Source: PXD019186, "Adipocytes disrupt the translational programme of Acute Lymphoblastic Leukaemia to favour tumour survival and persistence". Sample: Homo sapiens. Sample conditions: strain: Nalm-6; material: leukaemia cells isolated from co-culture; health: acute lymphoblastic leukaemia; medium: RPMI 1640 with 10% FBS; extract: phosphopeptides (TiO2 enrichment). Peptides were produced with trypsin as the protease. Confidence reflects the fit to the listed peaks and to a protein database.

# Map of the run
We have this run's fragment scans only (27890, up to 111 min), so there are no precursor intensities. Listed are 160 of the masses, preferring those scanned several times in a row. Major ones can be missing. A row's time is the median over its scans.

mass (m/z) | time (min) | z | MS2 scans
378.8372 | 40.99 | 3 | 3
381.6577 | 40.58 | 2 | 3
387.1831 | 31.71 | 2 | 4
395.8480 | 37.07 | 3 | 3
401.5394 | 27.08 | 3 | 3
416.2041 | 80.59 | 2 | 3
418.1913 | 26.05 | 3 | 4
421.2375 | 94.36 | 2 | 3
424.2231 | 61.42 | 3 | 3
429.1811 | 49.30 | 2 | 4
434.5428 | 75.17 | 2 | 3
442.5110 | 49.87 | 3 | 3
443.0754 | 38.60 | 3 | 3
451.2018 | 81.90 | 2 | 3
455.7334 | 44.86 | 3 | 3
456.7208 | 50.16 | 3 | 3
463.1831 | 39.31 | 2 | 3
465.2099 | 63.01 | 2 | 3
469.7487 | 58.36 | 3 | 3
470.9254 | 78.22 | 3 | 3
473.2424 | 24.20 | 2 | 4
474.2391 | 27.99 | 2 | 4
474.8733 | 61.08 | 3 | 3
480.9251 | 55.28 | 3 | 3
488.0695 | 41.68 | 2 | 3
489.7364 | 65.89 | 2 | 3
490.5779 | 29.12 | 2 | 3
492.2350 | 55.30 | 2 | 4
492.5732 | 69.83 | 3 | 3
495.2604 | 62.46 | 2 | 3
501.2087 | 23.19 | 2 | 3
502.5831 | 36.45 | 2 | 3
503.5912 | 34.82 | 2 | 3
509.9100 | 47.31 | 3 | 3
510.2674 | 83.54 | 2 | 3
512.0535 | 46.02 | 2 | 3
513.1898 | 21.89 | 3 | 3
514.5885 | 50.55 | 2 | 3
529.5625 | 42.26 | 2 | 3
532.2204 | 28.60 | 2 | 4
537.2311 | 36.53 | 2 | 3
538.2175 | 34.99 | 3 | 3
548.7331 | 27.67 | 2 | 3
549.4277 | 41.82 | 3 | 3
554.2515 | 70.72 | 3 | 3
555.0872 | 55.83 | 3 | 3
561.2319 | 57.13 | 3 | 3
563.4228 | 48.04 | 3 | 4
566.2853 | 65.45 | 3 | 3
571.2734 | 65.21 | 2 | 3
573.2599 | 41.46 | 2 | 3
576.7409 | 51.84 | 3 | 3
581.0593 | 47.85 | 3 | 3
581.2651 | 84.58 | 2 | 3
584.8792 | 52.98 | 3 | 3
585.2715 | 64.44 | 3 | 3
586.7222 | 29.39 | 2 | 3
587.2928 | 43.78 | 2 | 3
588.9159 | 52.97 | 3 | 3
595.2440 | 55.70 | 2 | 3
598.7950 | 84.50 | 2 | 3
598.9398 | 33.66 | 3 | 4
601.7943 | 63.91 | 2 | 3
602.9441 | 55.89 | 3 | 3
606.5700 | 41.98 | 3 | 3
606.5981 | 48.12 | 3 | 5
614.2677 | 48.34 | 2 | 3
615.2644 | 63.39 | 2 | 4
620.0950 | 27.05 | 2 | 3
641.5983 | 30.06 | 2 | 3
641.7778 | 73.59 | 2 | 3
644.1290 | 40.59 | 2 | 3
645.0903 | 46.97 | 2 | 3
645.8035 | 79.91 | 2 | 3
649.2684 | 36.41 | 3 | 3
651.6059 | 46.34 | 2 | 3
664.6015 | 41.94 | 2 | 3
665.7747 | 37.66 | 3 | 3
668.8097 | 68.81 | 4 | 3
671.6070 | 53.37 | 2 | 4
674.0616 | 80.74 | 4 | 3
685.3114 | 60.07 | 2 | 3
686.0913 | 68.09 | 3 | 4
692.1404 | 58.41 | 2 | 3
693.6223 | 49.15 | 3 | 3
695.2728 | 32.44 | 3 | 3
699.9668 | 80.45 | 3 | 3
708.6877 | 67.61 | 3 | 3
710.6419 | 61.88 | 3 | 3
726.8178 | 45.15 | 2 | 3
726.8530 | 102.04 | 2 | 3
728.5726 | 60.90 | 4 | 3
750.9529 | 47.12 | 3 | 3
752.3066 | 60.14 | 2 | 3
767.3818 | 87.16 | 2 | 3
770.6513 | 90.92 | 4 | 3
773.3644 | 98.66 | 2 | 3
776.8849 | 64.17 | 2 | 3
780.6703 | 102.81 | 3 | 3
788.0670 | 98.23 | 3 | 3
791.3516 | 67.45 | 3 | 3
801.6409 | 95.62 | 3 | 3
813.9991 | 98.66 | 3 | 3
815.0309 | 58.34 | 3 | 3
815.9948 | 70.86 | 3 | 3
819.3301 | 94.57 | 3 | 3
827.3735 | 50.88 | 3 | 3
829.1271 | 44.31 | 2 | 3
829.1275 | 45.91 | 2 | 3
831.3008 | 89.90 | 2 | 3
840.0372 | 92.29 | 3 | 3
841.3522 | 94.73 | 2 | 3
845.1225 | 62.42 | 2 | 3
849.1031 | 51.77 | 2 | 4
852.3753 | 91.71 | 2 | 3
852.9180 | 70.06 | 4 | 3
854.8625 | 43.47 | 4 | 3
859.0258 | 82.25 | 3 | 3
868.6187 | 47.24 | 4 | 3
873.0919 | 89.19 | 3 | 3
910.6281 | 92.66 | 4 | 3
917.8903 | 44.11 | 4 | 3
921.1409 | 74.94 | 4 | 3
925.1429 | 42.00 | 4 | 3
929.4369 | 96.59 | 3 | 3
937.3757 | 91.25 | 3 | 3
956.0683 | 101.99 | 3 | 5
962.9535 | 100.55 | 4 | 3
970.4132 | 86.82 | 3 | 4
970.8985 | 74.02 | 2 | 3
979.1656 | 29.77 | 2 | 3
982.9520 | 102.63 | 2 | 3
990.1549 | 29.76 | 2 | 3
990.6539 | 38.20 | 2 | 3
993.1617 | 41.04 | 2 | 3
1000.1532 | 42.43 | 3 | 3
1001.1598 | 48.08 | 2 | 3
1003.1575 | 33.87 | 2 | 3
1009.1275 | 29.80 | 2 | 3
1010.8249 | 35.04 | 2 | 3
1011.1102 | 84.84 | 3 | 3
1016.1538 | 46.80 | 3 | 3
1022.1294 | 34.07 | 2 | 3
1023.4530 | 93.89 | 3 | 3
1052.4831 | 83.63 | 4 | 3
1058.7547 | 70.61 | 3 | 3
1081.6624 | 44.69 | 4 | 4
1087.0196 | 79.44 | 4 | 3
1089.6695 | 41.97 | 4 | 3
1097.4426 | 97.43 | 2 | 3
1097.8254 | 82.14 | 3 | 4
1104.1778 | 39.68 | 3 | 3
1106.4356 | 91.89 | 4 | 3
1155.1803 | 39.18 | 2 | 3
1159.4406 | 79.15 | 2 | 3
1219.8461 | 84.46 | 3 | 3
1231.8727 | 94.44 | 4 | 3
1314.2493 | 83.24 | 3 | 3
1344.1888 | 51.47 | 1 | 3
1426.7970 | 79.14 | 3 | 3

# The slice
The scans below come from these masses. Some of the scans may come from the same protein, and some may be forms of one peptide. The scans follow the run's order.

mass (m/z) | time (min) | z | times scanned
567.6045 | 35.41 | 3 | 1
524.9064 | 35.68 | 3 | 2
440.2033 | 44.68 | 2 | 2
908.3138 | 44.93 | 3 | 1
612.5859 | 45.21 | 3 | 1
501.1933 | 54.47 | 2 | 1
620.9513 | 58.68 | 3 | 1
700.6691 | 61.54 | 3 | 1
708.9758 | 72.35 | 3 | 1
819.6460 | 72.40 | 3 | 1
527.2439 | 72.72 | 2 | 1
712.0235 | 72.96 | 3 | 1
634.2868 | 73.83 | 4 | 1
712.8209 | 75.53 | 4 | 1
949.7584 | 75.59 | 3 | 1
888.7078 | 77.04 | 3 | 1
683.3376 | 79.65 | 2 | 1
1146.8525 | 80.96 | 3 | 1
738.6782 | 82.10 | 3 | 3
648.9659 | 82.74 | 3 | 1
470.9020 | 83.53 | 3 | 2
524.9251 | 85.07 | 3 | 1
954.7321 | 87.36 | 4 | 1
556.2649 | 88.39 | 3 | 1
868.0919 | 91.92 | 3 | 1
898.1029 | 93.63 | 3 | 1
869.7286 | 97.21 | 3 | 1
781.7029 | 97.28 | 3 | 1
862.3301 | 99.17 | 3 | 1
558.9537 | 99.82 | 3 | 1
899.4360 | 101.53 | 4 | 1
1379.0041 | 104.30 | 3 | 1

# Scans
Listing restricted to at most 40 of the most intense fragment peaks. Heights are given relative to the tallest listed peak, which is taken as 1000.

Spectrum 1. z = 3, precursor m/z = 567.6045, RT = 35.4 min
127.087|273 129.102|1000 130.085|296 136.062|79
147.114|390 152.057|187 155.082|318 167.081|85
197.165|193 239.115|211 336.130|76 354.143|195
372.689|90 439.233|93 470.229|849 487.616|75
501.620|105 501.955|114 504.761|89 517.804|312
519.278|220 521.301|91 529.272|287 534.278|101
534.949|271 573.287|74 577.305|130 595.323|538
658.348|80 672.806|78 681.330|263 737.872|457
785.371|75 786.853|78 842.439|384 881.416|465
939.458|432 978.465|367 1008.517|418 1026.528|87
Proposed sequence: KIDTHPS(ph)PSHSSTVK (confident)
Protein: THO complex subunit 2 (THOC2, Q8NI27)
Annotated peaks: 129.10 y1-H2O, 595.32 b5, 737.87 y14-H3PO4^2, 1008.52 y10-H3PO4, 147.11 y1, 842.44 y8, 130.09 y1-NH3, 534.95 precursor-H3PO4^3, 681.33 y13-H3PO4^2, 354.14 int(DTH), 577.31 b5-H2O, 521.30 y5, 504.76 y10-H3PO4^2, 658.35 y6, 786.85 y14^2, 672.81 y12^2, 336.13 int(DTH-H2O), 573.29 y11-H3PO4^2

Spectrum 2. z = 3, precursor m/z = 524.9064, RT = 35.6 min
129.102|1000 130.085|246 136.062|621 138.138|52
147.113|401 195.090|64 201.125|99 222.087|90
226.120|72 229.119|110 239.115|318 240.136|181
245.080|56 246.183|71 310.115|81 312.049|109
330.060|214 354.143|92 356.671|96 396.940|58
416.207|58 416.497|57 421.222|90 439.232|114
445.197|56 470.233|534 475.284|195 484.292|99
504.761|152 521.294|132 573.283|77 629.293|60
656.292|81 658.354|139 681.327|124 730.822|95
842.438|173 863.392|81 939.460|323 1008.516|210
Relative to scan 1, this peptide measures about 128.09 Da lighter. The peaks in common include scan 1's y1, y5, y6 and y8.
Proposed sequence: IDTHPS(ph)PSHSSTVK (confident)
Protein: THO complex subunit 2 (THOC2, Q8NI27)
Annotated peaks: 129.10 y1-H2O, 147.11 y1, 130.09 y1-NH3, 1008.52 y10-H3PO4, 842.44 y8, 504.76 y10-H3PO4^2, 658.35 y6, 521.29 y5, 681.33 y13-H3PO4^2, 229.12 b2, 201.13 a2, 354.14 int(DTH), 246.18 y2

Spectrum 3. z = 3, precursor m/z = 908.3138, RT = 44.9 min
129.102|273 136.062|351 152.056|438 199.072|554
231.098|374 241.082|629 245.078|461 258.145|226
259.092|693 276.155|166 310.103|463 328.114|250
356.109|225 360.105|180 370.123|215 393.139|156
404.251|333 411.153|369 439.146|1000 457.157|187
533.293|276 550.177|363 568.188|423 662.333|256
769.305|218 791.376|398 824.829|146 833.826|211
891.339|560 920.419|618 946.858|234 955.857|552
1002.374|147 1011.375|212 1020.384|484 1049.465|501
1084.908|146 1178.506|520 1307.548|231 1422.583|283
Proposed sequence: EES(ph)EEEEDEDDEEEEEEEKEK (confident)
Protein: Protein DEK (DEK, P35659)
Annotated peaks: 259.09 b2, 241.08 b2-H2O, 920.42 y7, 891.34 y14^2, 955.86 y15^2, 1178.51 y9, 1049.47 y8, 1020.38 y16^2, 245.08 int(ED), 791.38 y6, 231.10 a2, 404.25 y3, 1422.58 y11, 533.29 y4, 129.10 y1-H2O, 662.33 y5, 328.11 b3-H3PO4, 946.86 y15-H2O^2, 1307.55 y10, 258.15 y2-H2O, 769.31 y12^2, 1011.38 y16-H2O^2, 833.83 y13^2, 457.16 b4-H3PO4, 360.11 int(DED), 276.16 y2, 1084.91 y17^2

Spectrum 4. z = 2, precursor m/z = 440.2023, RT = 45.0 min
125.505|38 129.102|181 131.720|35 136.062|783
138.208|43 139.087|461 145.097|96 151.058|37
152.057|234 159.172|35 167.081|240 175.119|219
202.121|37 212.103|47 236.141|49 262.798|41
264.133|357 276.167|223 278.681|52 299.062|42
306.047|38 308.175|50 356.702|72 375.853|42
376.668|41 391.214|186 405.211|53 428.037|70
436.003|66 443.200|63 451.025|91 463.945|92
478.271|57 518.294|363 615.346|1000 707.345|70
Proposed sequence: S(ph)PPLETR (confident)
Protein: Transcription regulator protein BACH2 (BACH2, Q9BYV9)
Annotated peaks: 615.35 y5, 518.29 y4, 264.13 b3-H3PO4, 167.08 b2-H3PO4, 276.17 y2, 175.12 y1, 391.21 precursor-H3PO4^2, 356.70 y6^2, 405.21 y3, 308.18 y5^2

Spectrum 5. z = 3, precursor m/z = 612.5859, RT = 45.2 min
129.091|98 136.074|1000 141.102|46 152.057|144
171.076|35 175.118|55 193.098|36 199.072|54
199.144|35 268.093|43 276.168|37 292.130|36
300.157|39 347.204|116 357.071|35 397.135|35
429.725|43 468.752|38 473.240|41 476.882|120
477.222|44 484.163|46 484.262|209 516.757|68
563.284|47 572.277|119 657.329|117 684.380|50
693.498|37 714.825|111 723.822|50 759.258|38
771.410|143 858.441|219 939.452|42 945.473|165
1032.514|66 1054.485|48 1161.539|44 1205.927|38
Proposed sequence: AGYS(ph)TDESSSSSLHATR (leaning); or AGYST(ph)DESSSSSLHATR (doubtful)
Protein: RNA-binding protein FXR2 (FXR2, P51116)
Annotated peaks (first sequence): 136.07 imm. Y, 858.44 y8, 484.26 y4, 945.47 y9, 771.41 y7, 572.28 y11-H2O^2, 347.20 y3, 516.76 y10^2, 1032.51 y10, 175.12 y1, 723.82 y14-H3PO4^2, 684.38 y6, 1161.54 y11, 429.73 y8^2, 473.24 y9^2, 276.17 y2, 292.13 b3

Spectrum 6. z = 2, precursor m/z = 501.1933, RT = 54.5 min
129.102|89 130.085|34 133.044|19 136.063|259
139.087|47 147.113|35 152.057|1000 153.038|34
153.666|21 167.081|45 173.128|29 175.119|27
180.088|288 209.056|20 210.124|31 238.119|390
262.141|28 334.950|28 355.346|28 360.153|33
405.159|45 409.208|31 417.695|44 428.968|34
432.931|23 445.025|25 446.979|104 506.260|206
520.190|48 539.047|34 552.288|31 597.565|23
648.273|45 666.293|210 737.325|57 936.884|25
Proposed sequence: S(ph)PAC(cam)PFDK (confident)
Protein: Transcription regulator protein BACH2 (BACH2, Q9BYV9)
Annotated peaks: 238.12 b3-H3PO4, 666.29 y5, 506.26 y4, 129.10 y1-H2O, 737.33 y6, 520.19 int(C(cam)PFD), 405.16 int(C(cam)PF), 167.08 b2-H3PO4, 417.70 y7^2, 147.11 y1, 130.09 y1-NH3, 360.15 int(PFD), 409.21 y3, 262.14 y2, 133.04 imm. C(cam)

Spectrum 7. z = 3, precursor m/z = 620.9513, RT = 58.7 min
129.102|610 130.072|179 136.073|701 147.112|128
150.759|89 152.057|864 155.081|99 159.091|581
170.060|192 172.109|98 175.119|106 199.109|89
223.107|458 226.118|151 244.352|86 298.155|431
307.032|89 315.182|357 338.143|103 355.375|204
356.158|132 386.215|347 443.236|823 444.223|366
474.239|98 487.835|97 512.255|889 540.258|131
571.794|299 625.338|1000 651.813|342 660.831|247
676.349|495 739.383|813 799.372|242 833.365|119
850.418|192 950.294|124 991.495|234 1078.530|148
Proposed sequence: WKEPGSGGPQNLS(ph)GPGGR (confident)
Protein: Nonsense-mediated mRNA decay factor SMG9 (SMG9, Q9H0W8)
Annotated peaks: 625.34 y7-H3PO4, 512.26 y6-H3PO4, 443.24 y5, 739.38 y8-H3PO4, 159.09 imm. W, 298.16 b2-NH3, 444.22 b3, 315.18 b2, 386.22 y4, 799.37 b8, 226.12 int(PQ), 1078.53 y12-H3PO4, 356.16 int(PGSGG), 175.12 y1, 155.08 int(PG)

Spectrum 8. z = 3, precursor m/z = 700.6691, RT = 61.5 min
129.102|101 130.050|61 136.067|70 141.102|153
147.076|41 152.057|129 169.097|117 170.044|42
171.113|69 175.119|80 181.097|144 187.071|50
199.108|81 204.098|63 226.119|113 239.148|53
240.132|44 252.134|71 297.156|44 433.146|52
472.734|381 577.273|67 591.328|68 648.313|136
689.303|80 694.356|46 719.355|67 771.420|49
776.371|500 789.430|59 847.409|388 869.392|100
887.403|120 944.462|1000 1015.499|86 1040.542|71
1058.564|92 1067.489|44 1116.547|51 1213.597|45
Proposed sequence: KQPS(ph)PAPTPTAPAGAAC(cam)LER (confident)
Protein: Transcription regulator protein BACH2 (BACH2, Q9BYV9)
Annotated peaks: 944.46 y9, 776.37 y7, 847.41 y8, 472.73 y9^2, 181.10 int(PT-H2O), 648.31 y5, 887.40 b8, 169.10 b3-NH3^2, 226.12 int(QP), 869.39 b8-H2O, 1058.56 b11-H3PO4, 1015.50 y10, 199.11 int(PT), 175.12 y1, 689.30 b6, 171.11 int(PT-CO), 591.33 b6-H3PO4, 577.27 y4, 719.36 y6, 789.43 b8-H3PO4, 239.15 b2-H2O, 433.15 int(PS(ph)PA), 1116.55 y11, 1213.60 y12, 297.16 int(APAG), 240.13 b2-NH3, 1067.49 b10-H2O

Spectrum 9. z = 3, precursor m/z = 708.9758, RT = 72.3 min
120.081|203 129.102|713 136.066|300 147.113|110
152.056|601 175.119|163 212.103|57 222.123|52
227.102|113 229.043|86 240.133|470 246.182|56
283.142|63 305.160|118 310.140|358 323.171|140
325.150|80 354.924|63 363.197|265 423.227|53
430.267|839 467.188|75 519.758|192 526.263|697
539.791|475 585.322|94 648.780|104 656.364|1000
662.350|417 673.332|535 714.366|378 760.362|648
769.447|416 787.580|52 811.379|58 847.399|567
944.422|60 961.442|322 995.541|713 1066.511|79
Proposed sequence: KLDVEEPDS(ph)ANSSFYSTR (confident)
Protein: Nuclear mitotic apparatus protein 1 (NUMA1, Q14980)
Annotated peaks: 526.26 y4, 760.36 y6, 847.40 y7, 673.33 y5, 714.37 b6, 961.44 y8, 363.20 y3, 120.08 imm. F, 175.12 y1, 585.32 b5, 1066.51 b10-H3PO4, 944.42 y8-NH3

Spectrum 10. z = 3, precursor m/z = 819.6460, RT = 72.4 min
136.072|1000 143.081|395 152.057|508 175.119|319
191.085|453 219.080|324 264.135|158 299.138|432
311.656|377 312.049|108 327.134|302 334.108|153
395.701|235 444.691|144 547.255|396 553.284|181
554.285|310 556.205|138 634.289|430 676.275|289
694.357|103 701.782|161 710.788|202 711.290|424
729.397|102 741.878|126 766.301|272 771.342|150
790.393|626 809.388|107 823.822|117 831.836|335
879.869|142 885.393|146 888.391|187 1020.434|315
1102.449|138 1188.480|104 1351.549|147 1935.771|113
Proposed sequence: SMDSYLNQS(ph)YGMDNHSGGGGGSR (confident)
Protein: DBIRD complex subunit ZNF326 (ZNF326, Q5BKZ1)
Annotated peaks: 191.09 a2, 634.29 y8, 547.26 y7, 831.84 y17-H3PO4^2, 219.08 b2, 175.12 y1, 676.28 y14^2, 710.79 y15-H3PO4^2, 334.11 b3, 771.34 y9, 1351.55 y14, 885.39 y10, 1188.48 y13

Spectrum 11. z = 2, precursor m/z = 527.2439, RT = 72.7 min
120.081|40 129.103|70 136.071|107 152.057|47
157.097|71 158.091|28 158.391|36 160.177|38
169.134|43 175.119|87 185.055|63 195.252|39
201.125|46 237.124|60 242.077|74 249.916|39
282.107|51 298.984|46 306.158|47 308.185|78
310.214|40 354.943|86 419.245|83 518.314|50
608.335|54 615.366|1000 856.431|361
Proposed sequence: VGS(ph)DPVLMR (confident)
Protein: E3 ubiquitin-protein ligase CBL-B (CBLB, Q13191)
Annotated peaks: 615.37 y5, 856.43 y8-H3PO4, 175.12 y1, 419.25 y3, 308.19 y5^2, 157.10 b2, 129.10 a2, 518.31 y4, 306.16 y2, 310.21 int(PVL), 158.09 y1-NH3

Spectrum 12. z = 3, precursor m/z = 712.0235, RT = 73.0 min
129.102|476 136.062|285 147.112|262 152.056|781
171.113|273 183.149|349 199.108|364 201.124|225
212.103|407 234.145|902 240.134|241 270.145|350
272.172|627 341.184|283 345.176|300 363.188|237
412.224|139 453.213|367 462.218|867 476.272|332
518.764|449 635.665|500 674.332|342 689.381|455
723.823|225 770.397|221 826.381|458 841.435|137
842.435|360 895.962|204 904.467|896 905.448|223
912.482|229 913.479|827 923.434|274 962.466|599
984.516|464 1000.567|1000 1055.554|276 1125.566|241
Proposed sequence: LPNNSSRPST(ph)PTINVLESK (tentative); or LPNNSSRPS(ph)TPTINVLESK (doubtful); or LPNNSS(ph)RPSTPTINVLESK (doubtful); or LPNNS(ph)SRPSTPTINVLESK (doubtful)
Protein: Histone-lysine N-methyltransferase EZH2 (EZH2, Q15910)
Annotated peaks (first sequence): 1000.57 y9, 234.15 y2, 913.48 y17-H3PO4^2, 962.47 y17^2, 129.10 y1-H2O, 689.38 y6, 518.76 b10-H3PO4^2, 183.15 a2, 674.33 y12-H2O^2, 476.27 y4, 345.18 y3-H2O, 147.11 y1, 363.19 y3, 905.45 y16^2

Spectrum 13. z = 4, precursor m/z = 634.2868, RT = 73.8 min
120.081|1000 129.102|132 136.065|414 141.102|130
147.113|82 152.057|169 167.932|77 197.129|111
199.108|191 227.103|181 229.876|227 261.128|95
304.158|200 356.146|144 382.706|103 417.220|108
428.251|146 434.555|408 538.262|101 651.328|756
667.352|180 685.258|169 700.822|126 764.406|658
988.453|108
Proposed sequence: APVPSTC(cam)SSTFPEELS(ph)PPSHQAK (fairly confident)
Protein: Nuclear mitotic apparatus protein 1 (NUMA1, Q14980)
Annotated peaks: 120.08 imm. F, 651.33 y12-H3PO4^2, 764.41 y7, 199.11 int(PE-CO), 227.10 int(PE), 667.35 y6, 356.15 int(PEE), 129.10 y1-H2O, 141.10 a2, 197.13 int(PV), 417.22 y8-H3PO4^2, 382.71 y7^2, 147.11 y1

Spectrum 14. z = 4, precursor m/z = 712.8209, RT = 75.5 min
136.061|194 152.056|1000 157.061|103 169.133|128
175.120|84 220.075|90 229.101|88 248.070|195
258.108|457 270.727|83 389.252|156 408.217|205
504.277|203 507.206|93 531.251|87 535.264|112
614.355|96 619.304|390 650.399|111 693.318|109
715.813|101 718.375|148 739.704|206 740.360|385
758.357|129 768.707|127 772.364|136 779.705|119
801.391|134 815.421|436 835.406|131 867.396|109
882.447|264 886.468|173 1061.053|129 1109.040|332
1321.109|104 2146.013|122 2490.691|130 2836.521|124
Proposed sequence: SC(cam)TPSPDQISHRAS(ph)LEDAPVDDLTR selected as M+1 (tentative); or SC(cam)TPSPDQIS(ph)HRASLEDAPVDDLTR selected as M+1 (doubtful); or SC(cam)TPS(ph)PDQISHRASLEDAPVDDLTR selected as M+1 (doubtful)
Protein: Zinc finger CCCH-type antiviral protein 1 (ZC3HAV1, Q7Z2W4)
Annotated peaks (first sequence): 815.42 y7, 619.30 y5, 1109.04 y20-H3PO4^2, 882.45 y16-H3PO4^2, 408.22 y7^2, 504.28 y4, 248.07 b2, 886.47 y8, 389.25 y3, 718.38 y6, 772.36 y20^3, 867.40 y23^3, 220.08 a2, 175.12 y1

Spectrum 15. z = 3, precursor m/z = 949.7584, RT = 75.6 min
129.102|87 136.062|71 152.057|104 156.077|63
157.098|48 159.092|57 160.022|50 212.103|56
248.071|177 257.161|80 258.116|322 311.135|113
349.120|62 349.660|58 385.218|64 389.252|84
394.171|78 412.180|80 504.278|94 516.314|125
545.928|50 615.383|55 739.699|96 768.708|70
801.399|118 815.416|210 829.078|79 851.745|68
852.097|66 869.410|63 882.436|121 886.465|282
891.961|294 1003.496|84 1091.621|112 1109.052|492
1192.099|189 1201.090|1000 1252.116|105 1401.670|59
Proposed sequence: SC(cam)TPSPDQIS(ph)HRASLEDAPVDDLTR (tentative); or SC(cam)TPSPDQISHRAS(ph)LEDAPVDDLTR (tentative)
Protein: Zinc finger CCCH-type antiviral protein 1 (ZC3HAV1, Q7Z2W4)
Annotated peaks (first sequence): 1201.09 y22-H3PO4^2, 1109.05 y20-H3PO4^2, 886.47 y8, 248.07 b2, 882.44 y16-H3PO4^2, 504.28 y4, 389.25 y3, 349.12 b3

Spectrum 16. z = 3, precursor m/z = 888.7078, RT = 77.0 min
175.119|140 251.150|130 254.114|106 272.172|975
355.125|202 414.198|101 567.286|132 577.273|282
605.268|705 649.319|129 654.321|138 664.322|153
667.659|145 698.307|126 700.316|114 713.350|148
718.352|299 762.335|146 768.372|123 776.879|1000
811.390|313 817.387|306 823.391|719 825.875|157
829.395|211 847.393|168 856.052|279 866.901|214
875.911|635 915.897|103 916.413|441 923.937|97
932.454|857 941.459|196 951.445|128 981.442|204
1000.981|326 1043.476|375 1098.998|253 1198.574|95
Proposed sequence: (pyro)-QQDLHLES(ph)PQRQPEYSPES(ph)PR (confident)
Protein: Coiled-coil domain-containing protein 86 (CCDC86, Q9H6F5)
Annotated peaks: 776.88 y13-H3PO4^2, 272.17 y2, 605.27 b5, 916.41 b8-H3PO4, 1043.48 y9-H3PO4, 817.39 y7-H3PO4, 718.35 b6, 577.27 a5, 856.05 precursor-H3PO4^3, 981.44 y16-H3PO4^2, 355.13 b3, 847.39 b7, 664.32 y11-H3PO4^2, 713.35 b12-H3PO4^2, 762.34 b12^2, 175.12 y1, 654.32 y6-H3PO4, 567.29 y5-H3PO4, 251.15 int(LH), 649.32 b11-H3PO4^2, 951.45 b16-H3PO4^2, 698.31 b11^2

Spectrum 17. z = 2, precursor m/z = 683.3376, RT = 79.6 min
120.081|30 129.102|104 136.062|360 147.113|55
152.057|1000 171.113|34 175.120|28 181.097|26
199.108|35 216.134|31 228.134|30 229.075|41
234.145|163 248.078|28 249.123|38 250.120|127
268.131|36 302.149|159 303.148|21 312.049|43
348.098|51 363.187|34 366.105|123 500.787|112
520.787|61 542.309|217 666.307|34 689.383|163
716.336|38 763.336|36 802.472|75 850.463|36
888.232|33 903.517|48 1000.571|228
Proposed sequence: PST(ph)PTINVLESK (leaning); or PS(ph)TPTINVLESK (doubtful)
Protein: Histone-lysine N-methyltransferase EZH2 (EZH2, Q15910)
Annotated peaks (first sequence): 1000.57 y9, 542.31 y10-H3PO4^2, 234.15 y2, 689.38 y6, 366.11 b3, 500.79 y9^2, 129.10 y1-H2O, 802.47 y7, 147.11 y1, 348.10 b3-H2O, 903.52 y8, 268.13 b3-H3PO4, 363.19 y3, 216.13 y2-H2O

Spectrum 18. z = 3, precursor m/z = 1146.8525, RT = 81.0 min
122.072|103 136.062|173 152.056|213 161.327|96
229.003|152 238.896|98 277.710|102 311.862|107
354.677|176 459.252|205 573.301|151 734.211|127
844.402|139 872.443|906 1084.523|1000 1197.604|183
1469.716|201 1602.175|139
Proposed sequence: TLENKEEGS(ph)LSDTEADAVSGQLPDPTTNPSAGK (doubtful); or TLENKEEGSLS(ph)DTEADAVSGQLPDPTTNPSAGK (doubtful); or TLENKEEGSLSDT(ph)EADAVSGQLPDPTTNPSAGK (doubtful)
Protein: Leucine-rich repeat-containing protein 47 (LRRC47, Q8N1G4), if the peptide is right
Annotated peaks (first sequence): 1084.52 y11, 872.44 y9, 459.25 y5, 1469.72 y15, 1197.60 y12, 573.30 y6, 844.40 b7

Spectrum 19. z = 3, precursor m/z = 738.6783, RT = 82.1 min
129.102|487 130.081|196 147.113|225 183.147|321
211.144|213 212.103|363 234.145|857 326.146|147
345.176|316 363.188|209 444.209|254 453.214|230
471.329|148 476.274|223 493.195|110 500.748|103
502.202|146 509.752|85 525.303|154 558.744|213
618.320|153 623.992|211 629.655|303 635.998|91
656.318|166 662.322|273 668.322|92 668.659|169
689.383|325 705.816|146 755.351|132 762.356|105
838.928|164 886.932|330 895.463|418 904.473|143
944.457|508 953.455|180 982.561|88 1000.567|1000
Proposed sequence: LPNNS(ph)SRPST(ph)PTINVLESK (doubtful); or LPNNSS(ph)RPST(ph)PTINVLESK (doubtful); or LPNNSSRPS(ph)T(ph)PTINVLESK (doubtful); or LPNNS(ph)SRPS(ph)TPTINVLESK (doubtful)
Protein: Histone-lysine N-methyltransferase EZH2 (EZH2, Q15910), if the peptide is right
Annotated peaks (first sequence): 1000.57 y9, 234.15 y2, 129.10 y1-H2O, 212.10 int(PN), 689.38 y6, 183.15 a2, 345.18 y3-H2O, 147.11 y1, 476.27 y4, 211.14 b2, 558.74 b10-H3PO4^2, 363.19 y3, 953.46 y17-H3PO4^2, 525.30 int(PTINV), 326.15 int(PNN), 982.56 y9-H2O

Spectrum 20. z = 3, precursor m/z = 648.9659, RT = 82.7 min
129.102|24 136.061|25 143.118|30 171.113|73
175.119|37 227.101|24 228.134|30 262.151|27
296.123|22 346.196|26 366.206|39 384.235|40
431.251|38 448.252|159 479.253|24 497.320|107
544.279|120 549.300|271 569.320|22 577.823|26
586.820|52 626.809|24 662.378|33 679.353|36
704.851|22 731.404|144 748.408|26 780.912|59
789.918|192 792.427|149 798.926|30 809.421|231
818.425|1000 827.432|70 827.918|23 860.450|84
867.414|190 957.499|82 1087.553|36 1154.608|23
Proposed sequence: LGGLRPES(ph)PES(ph)LTSVSR (confident)
Protein: Coiled-coil domain-containing protein 86 (CCDC86, Q9H6F5)
Annotated peaks: 549.30 y5, 867.41 y16-H3PO4^2, 448.25 y4, 731.40 y7-H3PO4, 497.32 b5, 860.45 y8-H3PO4, 957.50 y9-H3PO4, 171.11 b2, 384.24 int(GGLR), 366.21 y7-H3PO4^2, 175.12 y1, 662.38 y6, 228.13 b3, 143.12 a2, 262.15 y2, 227.10 int(PE), 479.25 y9-H3PO4^2

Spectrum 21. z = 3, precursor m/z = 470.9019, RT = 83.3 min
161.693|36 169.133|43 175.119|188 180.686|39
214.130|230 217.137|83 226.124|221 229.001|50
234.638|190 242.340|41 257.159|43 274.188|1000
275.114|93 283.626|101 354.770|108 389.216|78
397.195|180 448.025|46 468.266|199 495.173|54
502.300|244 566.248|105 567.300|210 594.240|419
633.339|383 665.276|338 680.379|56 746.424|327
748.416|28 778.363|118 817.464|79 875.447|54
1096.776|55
Proposed sequence: RGS(ph)NVALMLDVR (confident)
Protein: Tyrosine-protein phosphatase non-receptor type 7 (PTPN7, P35236)
Annotated peaks: 274.19 y2, 594.24 b5, 633.34 y5, 665.28 b6, 746.42 y6, 502.30 y4, 214.13 b2, 567.30 b6-H3PO4, 175.12 y1, 397.20 b4-H3PO4, 778.36 b7, 566.25 a5, 817.46 y7, 389.22 y3, 680.38 b7-H3PO4, 495.17 b4, 257.16 y2-NH3

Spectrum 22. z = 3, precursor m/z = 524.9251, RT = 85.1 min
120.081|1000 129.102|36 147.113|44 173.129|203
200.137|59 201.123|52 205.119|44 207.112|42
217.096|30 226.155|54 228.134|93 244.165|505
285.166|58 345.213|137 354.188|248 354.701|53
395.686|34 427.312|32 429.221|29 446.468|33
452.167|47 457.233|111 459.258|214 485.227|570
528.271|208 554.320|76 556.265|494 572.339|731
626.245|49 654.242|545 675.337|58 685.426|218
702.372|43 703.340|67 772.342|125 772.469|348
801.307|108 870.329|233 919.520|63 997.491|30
Proposed sequence: RQS(ph)MAFSILNTPK (confident)
Protein: Nuclear mitotic apparatus protein 1 (NUMA1, Q14980)
Annotated peaks: 120.08 imm. F, 572.34 y5, 485.23 b4-H3PO4, 654.24 b5, 244.17 y2, 556.27 b5-H3PO4, 772.47 y7, 354.19 b3-H3PO4, 870.33 b7-H2O, 685.43 y6, 459.26 y4, 173.13 int(SI-CO), 345.21 y3, 801.31 b6, 228.13 int(LN), 554.32 y5-H2O, 703.34 b6-H3PO4, 919.52 y8, 200.14 int(LN-CO), 285.17 b2, 226.16 y2-H2O, 201.12 int(SI), 626.25 a5, 452.17 b3, 147.11 y1, 129.10 y1-H2O, 395.69 b7-H3PO4^2

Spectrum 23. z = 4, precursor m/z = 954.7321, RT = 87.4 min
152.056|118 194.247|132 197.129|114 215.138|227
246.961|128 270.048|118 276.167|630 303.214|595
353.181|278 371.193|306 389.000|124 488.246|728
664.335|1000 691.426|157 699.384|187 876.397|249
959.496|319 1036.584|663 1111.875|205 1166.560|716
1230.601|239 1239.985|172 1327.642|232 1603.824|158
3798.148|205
Proposed sequence: EIQISPS(ph)PKPHASLPPLPLYDQPPSSPYPSPDKR (doubtful); or EIQIS(ph)PSPKPHASLPPLPLYDQPPSSPYPSPDKR (doubtful); or EIQISPSPKPHAS(ph)LPPLPLYDQPPSSPYPSPDKR (doubtful); or EIQISPSPKPHASLPPLPLY(ph)DQPPSSPYPSPDKR (doubtful)
Protein: F-BAR and double SH3 domains protein 2 (FCHSD2, O94868), if the peptide is right
Annotated peaks (first sequence): 664.34 y12^2, 303.21 y2, 959.50 y8, 371.19 b3, 353.18 b3-H2O, 1230.60 y11, 1327.64 y12, 215.14 a2, 699.38 y6

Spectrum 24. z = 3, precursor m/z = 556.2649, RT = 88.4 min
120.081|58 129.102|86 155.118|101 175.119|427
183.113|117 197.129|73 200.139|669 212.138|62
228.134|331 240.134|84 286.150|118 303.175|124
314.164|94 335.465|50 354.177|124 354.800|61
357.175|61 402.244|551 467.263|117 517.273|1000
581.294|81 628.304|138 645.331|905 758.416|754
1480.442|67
Proposed sequence: NLGS(ph)INTELQDVQR (fairly confident); or NLGSINT(ph)ELQDVQR (doubtful)
Protein: Vesicle-trafficking protein SEC22b (SEC22B, O75396)
Annotated peaks (first sequence): 517.27 y4, 645.33 y5, 758.42 y6, 200.14 a2, 402.24 y3, 175.12 y1, 228.13 b2, 628.30 y5-NH3, 354.18 b4-H3PO4, 303.18 y2, 286.15 y2-NH3, 467.26 b5-H3PO4, 314.16 y5-H2O^2, 357.18 int(LQD)

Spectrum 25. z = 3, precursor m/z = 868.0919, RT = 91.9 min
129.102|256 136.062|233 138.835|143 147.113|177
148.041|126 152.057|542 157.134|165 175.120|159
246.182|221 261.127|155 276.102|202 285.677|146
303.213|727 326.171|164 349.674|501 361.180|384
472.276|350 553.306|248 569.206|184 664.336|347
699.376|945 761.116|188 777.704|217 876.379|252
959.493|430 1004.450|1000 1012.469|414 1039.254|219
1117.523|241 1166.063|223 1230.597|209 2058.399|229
Proposed sequence: ASLPPLPLY(ph)DQPPSSPYPSPDKR (fairly confident)
Protein: F-BAR and double SH3 domains protein 2 (FCHSD2, O94868)
Annotated peaks: 699.38 y6, 303.21 y2, 959.49 y8, 1012.47 y17^2, 664.34 y12^2, 1117.52 y19^2, 1166.06 y20^2, 777.70 y20^3, 1230.60 y11, 175.12 y1

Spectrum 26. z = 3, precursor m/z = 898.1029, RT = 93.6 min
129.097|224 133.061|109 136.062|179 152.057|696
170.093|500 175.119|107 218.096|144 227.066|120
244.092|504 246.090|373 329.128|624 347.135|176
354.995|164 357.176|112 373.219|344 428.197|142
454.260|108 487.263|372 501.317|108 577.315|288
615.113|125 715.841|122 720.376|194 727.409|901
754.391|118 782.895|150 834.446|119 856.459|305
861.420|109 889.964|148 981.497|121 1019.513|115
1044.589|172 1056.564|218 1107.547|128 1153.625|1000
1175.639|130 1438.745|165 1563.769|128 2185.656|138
Proposed sequence: NMTVEQLLTGS(ph)PTSPTVEPEKPTR (fairly confident); or NMTVEQLLTGSPTS(ph)PTVEPEKPTR (doubtful)
Protein: (E3-independent) E2 ubiquitin-conjugating enzyme (UBE2O, Q9C0C9)
Annotated peaks (first sequence): 1153.63 y10, 727.41 y6, 329.13 b3-H2O, 246.09 b2, 373.22 y3, 856.46 y7, 577.32 y10^2, 1056.56 y9, 347.14 b3, 1438.75 y13, 782.90 y15-H3PO4^2, 889.96 y17-H3PO4^2, 218.10 a2, 428.20 b4-H2O, 754.39 y14-H3PO4^2, 357.18 int(VEQ), 501.32 y4, 175.12 y1

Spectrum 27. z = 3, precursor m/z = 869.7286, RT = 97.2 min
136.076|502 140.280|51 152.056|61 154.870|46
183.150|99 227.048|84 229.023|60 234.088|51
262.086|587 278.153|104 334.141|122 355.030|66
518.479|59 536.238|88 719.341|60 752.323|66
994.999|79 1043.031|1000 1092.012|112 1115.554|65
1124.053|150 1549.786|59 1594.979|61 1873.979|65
Proposed sequence: TC(cam)YPLESRPSLS(ph)LGTITDEEMK (doubtful); or TC(cam)YPLESRPSLSLGT(ph)ITDEEMK (doubtful); or TC(cam)YPLESRPS(ph)LSLGTITDEEMK (doubtful); or TC(cam)YPLES(ph)RPSLSLGTITDEEMK (doubtful)
Protein: Nuclear mitotic apparatus protein 1 (NUMA1, Q14980), if the peptide is right
Annotated peaks (first sequence): 1043.03 y19-H3PO4^2, 262.09 b2, 136.08 imm. Y, 1092.01 y19^2, 278.15 y2, 536.24 y4, 234.09 a2

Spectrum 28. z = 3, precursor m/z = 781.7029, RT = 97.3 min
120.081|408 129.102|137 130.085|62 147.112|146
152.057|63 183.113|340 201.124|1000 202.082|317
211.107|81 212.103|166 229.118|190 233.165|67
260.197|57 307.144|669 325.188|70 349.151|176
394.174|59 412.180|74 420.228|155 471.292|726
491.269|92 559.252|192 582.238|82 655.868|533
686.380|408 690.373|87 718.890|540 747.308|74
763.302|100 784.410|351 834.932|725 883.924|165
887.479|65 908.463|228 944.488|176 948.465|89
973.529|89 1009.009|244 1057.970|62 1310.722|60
Proposed sequence: EVSNFTMGS(ph)PLRGPGLEALC(cam)K (confident)
Protein: Transcription regulator protein BACH2 (BACH2, Q9BYV9)
Annotated peaks: 201.12 a2, 834.93 y16-H3PO4^2, 307.14 y2, 718.89 y14-H3PO4^2, 655.87 y12^2, 120.08 imm. F, 784.41 y15-H3PO4^2, 202.08 int(SN), 1009.01 y19-H3PO4^2, 908.46 y17-H3PO4^2, 559.25 b5-H2O, 229.12 b2, 349.15 int(SNF), 944.49 y9, 212.10 int(GPG), 883.92 y16^2, 420.23 y3, 147.11 y1, 129.10 y1-H2O, 491.27 y4, 948.47 y17-H2O^2, 690.37 y13-H3PO4^2, 211.11 b2-H2O, 412.18 b4-H2O, 325.19 int(GPGL), 887.48 y8, 130.09 y1-NH3, 1310.72 y12

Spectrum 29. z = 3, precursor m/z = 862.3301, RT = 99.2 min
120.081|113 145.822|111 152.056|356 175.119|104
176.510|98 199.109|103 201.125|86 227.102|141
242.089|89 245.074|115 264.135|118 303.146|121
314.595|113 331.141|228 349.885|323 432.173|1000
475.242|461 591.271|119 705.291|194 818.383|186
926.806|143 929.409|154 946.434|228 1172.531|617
Proposed sequence: NS(ph)FYMGTC(cam)QDEPEQLDDWNR (tentative); or NSFY(ph)MGTC(cam)QDEPEQLDDWNR (doubtful); or NSFYMGT(ph)C(cam)QDEPEQLDDWNR (doubtful)
Protein: Nuclear mitotic apparatus protein 1 (NUMA1, Q14980)
Annotated peaks (first sequence): 1172.53 y9, 475.24 y3, 331.14 b3-H3PO4, 946.43 y7, 705.29 y5, 818.38 y6, 929.41 y7-NH3, 227.10 int(EP), 120.08 imm. F, 175.12 y1, 199.11 int(EP-CO)

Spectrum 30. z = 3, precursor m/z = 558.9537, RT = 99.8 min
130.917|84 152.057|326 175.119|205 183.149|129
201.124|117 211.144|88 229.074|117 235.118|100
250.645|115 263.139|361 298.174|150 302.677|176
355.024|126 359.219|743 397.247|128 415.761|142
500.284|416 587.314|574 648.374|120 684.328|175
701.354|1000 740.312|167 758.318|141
Proposed sequence: IPSIVSS(ph)PLNSPLDR (tentative); or IPSIVS(ph)SPLNSPLDR (doubtful)
Protein: Nuclear pore complex protein Nup153 (NUP153, P49790)
Annotated peaks (first sequence): 701.35 y6, 587.31 y5, 500.28 y4, 175.12 y1, 684.33 y6-NH3, 298.17 b3, 183.15 a2, 397.25 int(PSIV), 201.12 int(SI), 250.65 y4^2, 211.14 b2

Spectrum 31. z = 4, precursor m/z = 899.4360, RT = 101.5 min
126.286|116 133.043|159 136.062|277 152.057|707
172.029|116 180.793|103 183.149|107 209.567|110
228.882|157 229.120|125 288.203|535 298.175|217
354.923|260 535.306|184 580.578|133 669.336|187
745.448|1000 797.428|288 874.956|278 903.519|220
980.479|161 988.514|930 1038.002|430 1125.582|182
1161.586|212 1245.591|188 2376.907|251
Proposed sequence: SREPQAKPQLDLS(ph)IDSLDLSC(cam)EEGTPLSITSK (doubtful); or SREPQAKPQLDLSIDS(ph)LDLSC(cam)EEGTPLSITSK (doubtful)
Protein: Nuclear mitotic apparatus protein 1 (NUMA1, Q14980), if the peptide is right
Annotated peaks (first sequence): 745.45 y7, 988.51 b18-H3PO4^2, 797.43 b7, 874.96 precursor-H3PO4^4, 903.52 y9, 298.18 int(PLS), 1161.59 y11, 669.34 b6, 535.31 y5, 133.04 imm. C(cam), 229.12 int(LD)

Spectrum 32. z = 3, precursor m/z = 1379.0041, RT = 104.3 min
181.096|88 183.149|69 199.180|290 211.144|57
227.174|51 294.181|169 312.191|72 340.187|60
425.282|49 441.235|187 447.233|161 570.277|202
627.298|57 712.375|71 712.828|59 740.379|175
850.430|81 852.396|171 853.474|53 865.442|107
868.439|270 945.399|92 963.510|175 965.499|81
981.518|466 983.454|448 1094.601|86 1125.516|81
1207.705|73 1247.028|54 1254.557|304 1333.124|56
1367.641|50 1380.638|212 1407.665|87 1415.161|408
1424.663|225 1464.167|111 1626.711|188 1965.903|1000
Proposed sequence: IIPTLEEGLQLPS(ph)PTATSQLPLESDAVEC(cam)LNYQHYK (leaning); or IIPTLEEGLQLPSPTATS(ph)QLPLESDAVEC(cam)LNYQHYK (doubtful); or IIPTLEEGLQLPSPTAT(ph)SQLPLESDAVEC(cam)LNYQHYK (doubtful); or IIPTLEEGLQLPSPT(ph)ATSQLPLESDAVEC(cam)LNYQHYK (doubtful)
Protein: Heterogeneous nuclear ribonucleoprotein K (HNRNPK, P61978)
Annotated peaks (first sequence): 1965.90 y16, 983.45 y16^2, 1254.56 y9, 199.18 a2, 1424.66 y11, 570.28 int(PTLEE), 1626.71 y13, 441.24 int(PTLE), 852.40 y6, 294.18 int(IPT-H2O), 447.23 y3, 1094.60 b10, 965.50 y7, 1125.52 y8, 1207.71 b11, 312.19 int(IPT), 183.15 int(IP-CO), 340.19 int(PLE), 712.83 y11^2, 211.14 int(IP), 627.30 int(PTLEEG), 853.47 b8, 227.17 b2, 425.28 b4

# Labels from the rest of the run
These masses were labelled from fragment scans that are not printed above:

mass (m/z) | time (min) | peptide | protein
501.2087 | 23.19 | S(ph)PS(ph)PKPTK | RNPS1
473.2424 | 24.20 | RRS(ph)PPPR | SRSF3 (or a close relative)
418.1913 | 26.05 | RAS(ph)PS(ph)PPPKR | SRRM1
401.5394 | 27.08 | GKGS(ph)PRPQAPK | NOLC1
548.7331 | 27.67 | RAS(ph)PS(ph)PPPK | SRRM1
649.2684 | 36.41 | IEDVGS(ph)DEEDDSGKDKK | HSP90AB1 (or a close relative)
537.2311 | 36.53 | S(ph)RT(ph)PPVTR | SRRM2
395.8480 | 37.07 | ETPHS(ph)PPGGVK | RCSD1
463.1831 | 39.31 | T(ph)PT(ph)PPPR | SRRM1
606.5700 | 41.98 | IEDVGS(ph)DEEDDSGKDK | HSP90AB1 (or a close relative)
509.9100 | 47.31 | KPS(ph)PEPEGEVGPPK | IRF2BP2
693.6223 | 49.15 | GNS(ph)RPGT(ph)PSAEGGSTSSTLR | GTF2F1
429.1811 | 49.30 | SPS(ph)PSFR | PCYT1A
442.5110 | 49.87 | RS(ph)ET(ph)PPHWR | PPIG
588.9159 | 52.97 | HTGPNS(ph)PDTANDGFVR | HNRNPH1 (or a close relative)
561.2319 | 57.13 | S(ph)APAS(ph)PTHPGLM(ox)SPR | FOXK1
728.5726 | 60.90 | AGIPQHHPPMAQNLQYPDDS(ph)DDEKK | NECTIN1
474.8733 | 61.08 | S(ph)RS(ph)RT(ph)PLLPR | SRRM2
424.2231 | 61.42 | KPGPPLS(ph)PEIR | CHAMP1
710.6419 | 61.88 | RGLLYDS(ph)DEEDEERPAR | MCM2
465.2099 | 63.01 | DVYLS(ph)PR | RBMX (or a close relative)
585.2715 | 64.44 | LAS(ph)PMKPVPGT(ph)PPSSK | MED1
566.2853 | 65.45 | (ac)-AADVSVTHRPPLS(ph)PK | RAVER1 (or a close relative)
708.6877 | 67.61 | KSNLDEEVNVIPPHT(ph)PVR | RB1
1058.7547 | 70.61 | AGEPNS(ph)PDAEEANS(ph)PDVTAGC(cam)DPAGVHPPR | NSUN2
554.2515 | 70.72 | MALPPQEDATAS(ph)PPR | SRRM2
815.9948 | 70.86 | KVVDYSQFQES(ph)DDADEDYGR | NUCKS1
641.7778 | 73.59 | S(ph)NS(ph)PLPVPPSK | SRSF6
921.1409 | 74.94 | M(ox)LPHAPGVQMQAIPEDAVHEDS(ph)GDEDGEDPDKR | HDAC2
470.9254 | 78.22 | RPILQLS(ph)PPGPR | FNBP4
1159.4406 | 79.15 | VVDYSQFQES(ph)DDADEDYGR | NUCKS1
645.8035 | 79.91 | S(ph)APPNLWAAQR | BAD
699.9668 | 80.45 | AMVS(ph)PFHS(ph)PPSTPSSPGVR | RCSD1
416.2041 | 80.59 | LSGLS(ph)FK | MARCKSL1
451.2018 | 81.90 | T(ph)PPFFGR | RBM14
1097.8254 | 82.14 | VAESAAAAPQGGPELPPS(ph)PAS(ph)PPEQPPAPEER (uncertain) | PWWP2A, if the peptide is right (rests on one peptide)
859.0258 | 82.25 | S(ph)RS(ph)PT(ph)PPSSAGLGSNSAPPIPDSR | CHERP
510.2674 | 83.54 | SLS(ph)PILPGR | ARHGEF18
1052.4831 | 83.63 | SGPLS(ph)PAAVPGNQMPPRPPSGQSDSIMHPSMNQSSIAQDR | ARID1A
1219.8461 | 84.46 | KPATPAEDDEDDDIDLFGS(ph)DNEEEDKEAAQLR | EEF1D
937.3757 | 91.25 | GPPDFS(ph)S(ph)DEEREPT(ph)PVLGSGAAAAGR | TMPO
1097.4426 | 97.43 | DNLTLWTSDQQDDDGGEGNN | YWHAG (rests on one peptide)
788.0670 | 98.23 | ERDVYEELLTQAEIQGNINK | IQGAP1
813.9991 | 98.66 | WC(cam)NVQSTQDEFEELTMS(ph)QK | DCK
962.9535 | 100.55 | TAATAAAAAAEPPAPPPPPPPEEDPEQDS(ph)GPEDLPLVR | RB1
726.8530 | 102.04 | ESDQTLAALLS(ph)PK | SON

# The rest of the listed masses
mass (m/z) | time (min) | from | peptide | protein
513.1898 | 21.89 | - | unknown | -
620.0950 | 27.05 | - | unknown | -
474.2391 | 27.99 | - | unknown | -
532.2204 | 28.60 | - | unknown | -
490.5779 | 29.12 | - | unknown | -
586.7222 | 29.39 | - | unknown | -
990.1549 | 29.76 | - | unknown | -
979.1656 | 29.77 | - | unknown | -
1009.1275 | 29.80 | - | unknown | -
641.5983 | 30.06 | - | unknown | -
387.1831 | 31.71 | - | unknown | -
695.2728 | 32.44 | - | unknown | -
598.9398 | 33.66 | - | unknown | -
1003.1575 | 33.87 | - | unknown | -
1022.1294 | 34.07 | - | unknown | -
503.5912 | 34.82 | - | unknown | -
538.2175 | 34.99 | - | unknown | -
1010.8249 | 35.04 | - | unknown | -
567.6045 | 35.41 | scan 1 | KIDTHPS(ph)PSHSSTVK | THOC2
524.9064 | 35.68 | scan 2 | IDTHPS(ph)PSHSSTVK | THOC2
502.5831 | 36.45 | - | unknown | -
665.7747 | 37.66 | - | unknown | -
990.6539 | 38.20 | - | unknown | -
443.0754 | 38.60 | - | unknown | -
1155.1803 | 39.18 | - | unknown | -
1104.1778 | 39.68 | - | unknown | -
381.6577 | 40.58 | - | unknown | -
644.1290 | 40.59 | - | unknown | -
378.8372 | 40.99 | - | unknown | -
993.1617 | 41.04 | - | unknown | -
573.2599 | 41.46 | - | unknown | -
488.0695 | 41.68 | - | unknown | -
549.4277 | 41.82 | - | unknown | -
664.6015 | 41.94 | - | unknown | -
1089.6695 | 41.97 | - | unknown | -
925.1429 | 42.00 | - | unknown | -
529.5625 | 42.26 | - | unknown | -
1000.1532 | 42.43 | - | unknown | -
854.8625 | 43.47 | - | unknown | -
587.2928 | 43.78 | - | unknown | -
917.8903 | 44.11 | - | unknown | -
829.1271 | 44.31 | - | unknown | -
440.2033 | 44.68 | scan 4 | S(ph)PPLETR | BACH2
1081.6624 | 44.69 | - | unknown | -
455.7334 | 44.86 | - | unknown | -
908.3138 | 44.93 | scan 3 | EES(ph)EEEEDEDDEEEEEEEKEK | DEK
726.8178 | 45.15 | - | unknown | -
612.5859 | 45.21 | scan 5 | AGYS(ph)TDESSSSSLHATR (site uncertain) | FXR2
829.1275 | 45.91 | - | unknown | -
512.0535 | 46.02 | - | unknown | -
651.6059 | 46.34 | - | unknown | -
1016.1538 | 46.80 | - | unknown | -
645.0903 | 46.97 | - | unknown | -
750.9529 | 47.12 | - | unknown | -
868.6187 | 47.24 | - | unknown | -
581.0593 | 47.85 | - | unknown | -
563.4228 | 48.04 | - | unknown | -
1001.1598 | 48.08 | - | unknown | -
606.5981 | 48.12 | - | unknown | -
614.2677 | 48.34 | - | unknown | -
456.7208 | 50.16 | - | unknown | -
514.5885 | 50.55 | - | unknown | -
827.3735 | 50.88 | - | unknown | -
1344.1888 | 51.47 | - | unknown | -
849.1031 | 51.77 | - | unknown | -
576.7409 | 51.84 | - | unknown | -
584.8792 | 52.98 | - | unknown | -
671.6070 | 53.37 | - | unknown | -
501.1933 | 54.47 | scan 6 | S(ph)PAC(cam)PFDK | BACH2
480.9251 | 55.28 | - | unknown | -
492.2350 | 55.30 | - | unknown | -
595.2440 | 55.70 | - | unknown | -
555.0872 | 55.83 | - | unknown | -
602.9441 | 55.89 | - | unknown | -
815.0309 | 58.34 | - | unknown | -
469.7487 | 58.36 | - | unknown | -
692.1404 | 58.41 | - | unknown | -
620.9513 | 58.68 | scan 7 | WKEPGSGGPQNLS(ph)GPGGR | SMG9
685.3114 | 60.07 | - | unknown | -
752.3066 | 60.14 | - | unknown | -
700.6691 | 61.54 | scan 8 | KQPS(ph)PAPTPTAPAGAAC(cam)LER | BACH2
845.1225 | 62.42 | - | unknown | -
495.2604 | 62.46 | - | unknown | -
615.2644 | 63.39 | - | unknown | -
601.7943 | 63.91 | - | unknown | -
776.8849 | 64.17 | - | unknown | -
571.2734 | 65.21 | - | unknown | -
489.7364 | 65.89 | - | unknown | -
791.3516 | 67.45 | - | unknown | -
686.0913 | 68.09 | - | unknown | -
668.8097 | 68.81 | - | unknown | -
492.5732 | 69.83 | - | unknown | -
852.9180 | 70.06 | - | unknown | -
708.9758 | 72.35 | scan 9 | KLDVEEPDS(ph)ANSSFYSTR | NUMA1
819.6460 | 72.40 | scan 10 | SMDSYLNQS(ph)YGMDNHSGGGGGSR | ZNF326
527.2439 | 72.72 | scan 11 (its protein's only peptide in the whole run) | VGS(ph)DPVLMR | CBLB (rests on one peptide)
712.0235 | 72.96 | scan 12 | LPNNSSRPST(ph)PTINVLESK (site uncertain) | EZH2
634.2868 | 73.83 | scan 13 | APVPSTC(cam)SSTFPEELS(ph)PPSHQAK | NUMA1
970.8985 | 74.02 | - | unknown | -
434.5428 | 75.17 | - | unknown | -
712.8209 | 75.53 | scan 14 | SC(cam)TPSPDQISHRAS(ph)LEDAPVDDLTR selected as M+1 (site uncertain) | ZC3HAV1
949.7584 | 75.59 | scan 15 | SC(cam)TPSPDQIS(ph)HRASLEDAPVDDLTR (site uncertain) | ZC3HAV1
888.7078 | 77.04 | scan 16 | (pyro)-QQDLHLES(ph)PQRQPEYSPES(ph)PR | CCDC86
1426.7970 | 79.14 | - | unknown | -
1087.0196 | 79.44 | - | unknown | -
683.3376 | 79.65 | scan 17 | PST(ph)PTINVLESK (site uncertain) | EZH2
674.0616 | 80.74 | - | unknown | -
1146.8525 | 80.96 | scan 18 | TLENKEEGS(ph)LSDTEADAVSGQLPDPTTNPSAGK (only a guess) | LRRC47, if the peptide is right
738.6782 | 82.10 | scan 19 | LPNNS(ph)SRPST(ph)PTINVLESK (only a guess) | EZH2, if the peptide is right
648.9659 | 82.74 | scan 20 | LGGLRPES(ph)PES(ph)LTSVSR | CCDC86
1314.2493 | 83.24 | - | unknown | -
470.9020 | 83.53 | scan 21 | RGS(ph)NVALMLDVR | PTPN7
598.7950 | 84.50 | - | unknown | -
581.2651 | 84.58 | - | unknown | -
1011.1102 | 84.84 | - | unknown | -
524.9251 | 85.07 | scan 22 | RQS(ph)MAFSILNTPK | NUMA1
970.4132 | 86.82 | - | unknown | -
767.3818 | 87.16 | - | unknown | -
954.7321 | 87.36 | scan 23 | EIQISPS(ph)PKPHASLPPLPLYDQPPSSPYPSPDKR (only a guess) | FCHSD2, if the peptide is right
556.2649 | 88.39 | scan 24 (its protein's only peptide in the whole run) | NLGS(ph)INTELQDVQR (site uncertain) | SEC22B (rests on one peptide)
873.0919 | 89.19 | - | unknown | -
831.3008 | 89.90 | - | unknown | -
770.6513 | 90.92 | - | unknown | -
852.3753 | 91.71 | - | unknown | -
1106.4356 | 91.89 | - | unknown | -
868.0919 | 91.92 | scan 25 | ASLPPLPLY(ph)DQPPSSPYPSPDKR | FCHSD2
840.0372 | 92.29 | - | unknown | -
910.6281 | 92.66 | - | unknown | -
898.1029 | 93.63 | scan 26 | NMTVEQLLTGS(ph)PTSPTVEPEKPTR (site uncertain) | UBE2O
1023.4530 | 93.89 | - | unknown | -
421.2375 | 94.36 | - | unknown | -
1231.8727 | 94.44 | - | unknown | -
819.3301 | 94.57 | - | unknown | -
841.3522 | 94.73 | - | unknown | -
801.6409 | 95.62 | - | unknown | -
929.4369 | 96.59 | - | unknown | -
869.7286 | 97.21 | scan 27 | TC(cam)YPLESRPSLS(ph)LGTITDEEMK (only a guess) | NUMA1, if the peptide is right
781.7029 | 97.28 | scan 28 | EVSNFTMGS(ph)PLRGPGLEALC(cam)K | BACH2
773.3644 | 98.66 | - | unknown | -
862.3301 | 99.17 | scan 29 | NS(ph)FYMGTC(cam)QDEPEQLDDWNR (site uncertain) | NUMA1
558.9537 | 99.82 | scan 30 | IPSIVSS(ph)PLNSPLDR (site uncertain) | NUP153
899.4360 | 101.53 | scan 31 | SREPQAKPQLDLS(ph)IDSLDLSC(cam)EEGTPLSITSK (only a guess) | NUMA1, if the peptide is right
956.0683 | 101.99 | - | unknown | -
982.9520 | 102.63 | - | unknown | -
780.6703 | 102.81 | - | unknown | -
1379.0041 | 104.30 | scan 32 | IIPTLEEGLQLPS(ph)PTATSQLPLESDAVEC(cam)LNYQHYK (site uncertain) | HNRNPK

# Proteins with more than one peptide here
- Scans 1 and 2: 2 peptides of THO complex subunit 2 (THOC2, Q8NI27). These scans cover residues 1411-1425 of its 1593 residues.
- Scans 4, 6, 8 and 28: 4 peptides of Transcription regulator protein BACH2 (BACH2, Q9BYV9). These scans cover residues 312-331, 367-374, 401-421 and 510-516 of its 841 residues.
- Scans 9, 13, 22 and 29: 4 peptides of Nuclear mitotic apparatus protein 1 (NUMA1, Q14980). These scans cover residues 154-176, 1822-1839, 1900-1919 and 2045-2057 of its 2115 residues. Scans 27 and 31 may belong here too.
- Scans 12 and 17: 2 peptides of Histone-lysine N-methyltransferase EZH2 (EZH2, Q15910). These scans cover residues 358-376 of its 746 residues. Scan 19 may belong here too.
- Scans 16 and 20: 2 peptides of Coiled-coil domain-containing protein 86 (CCDC86, Q9H6F5). These scans cover residues 11-27 and 95-115 of its 360 residues.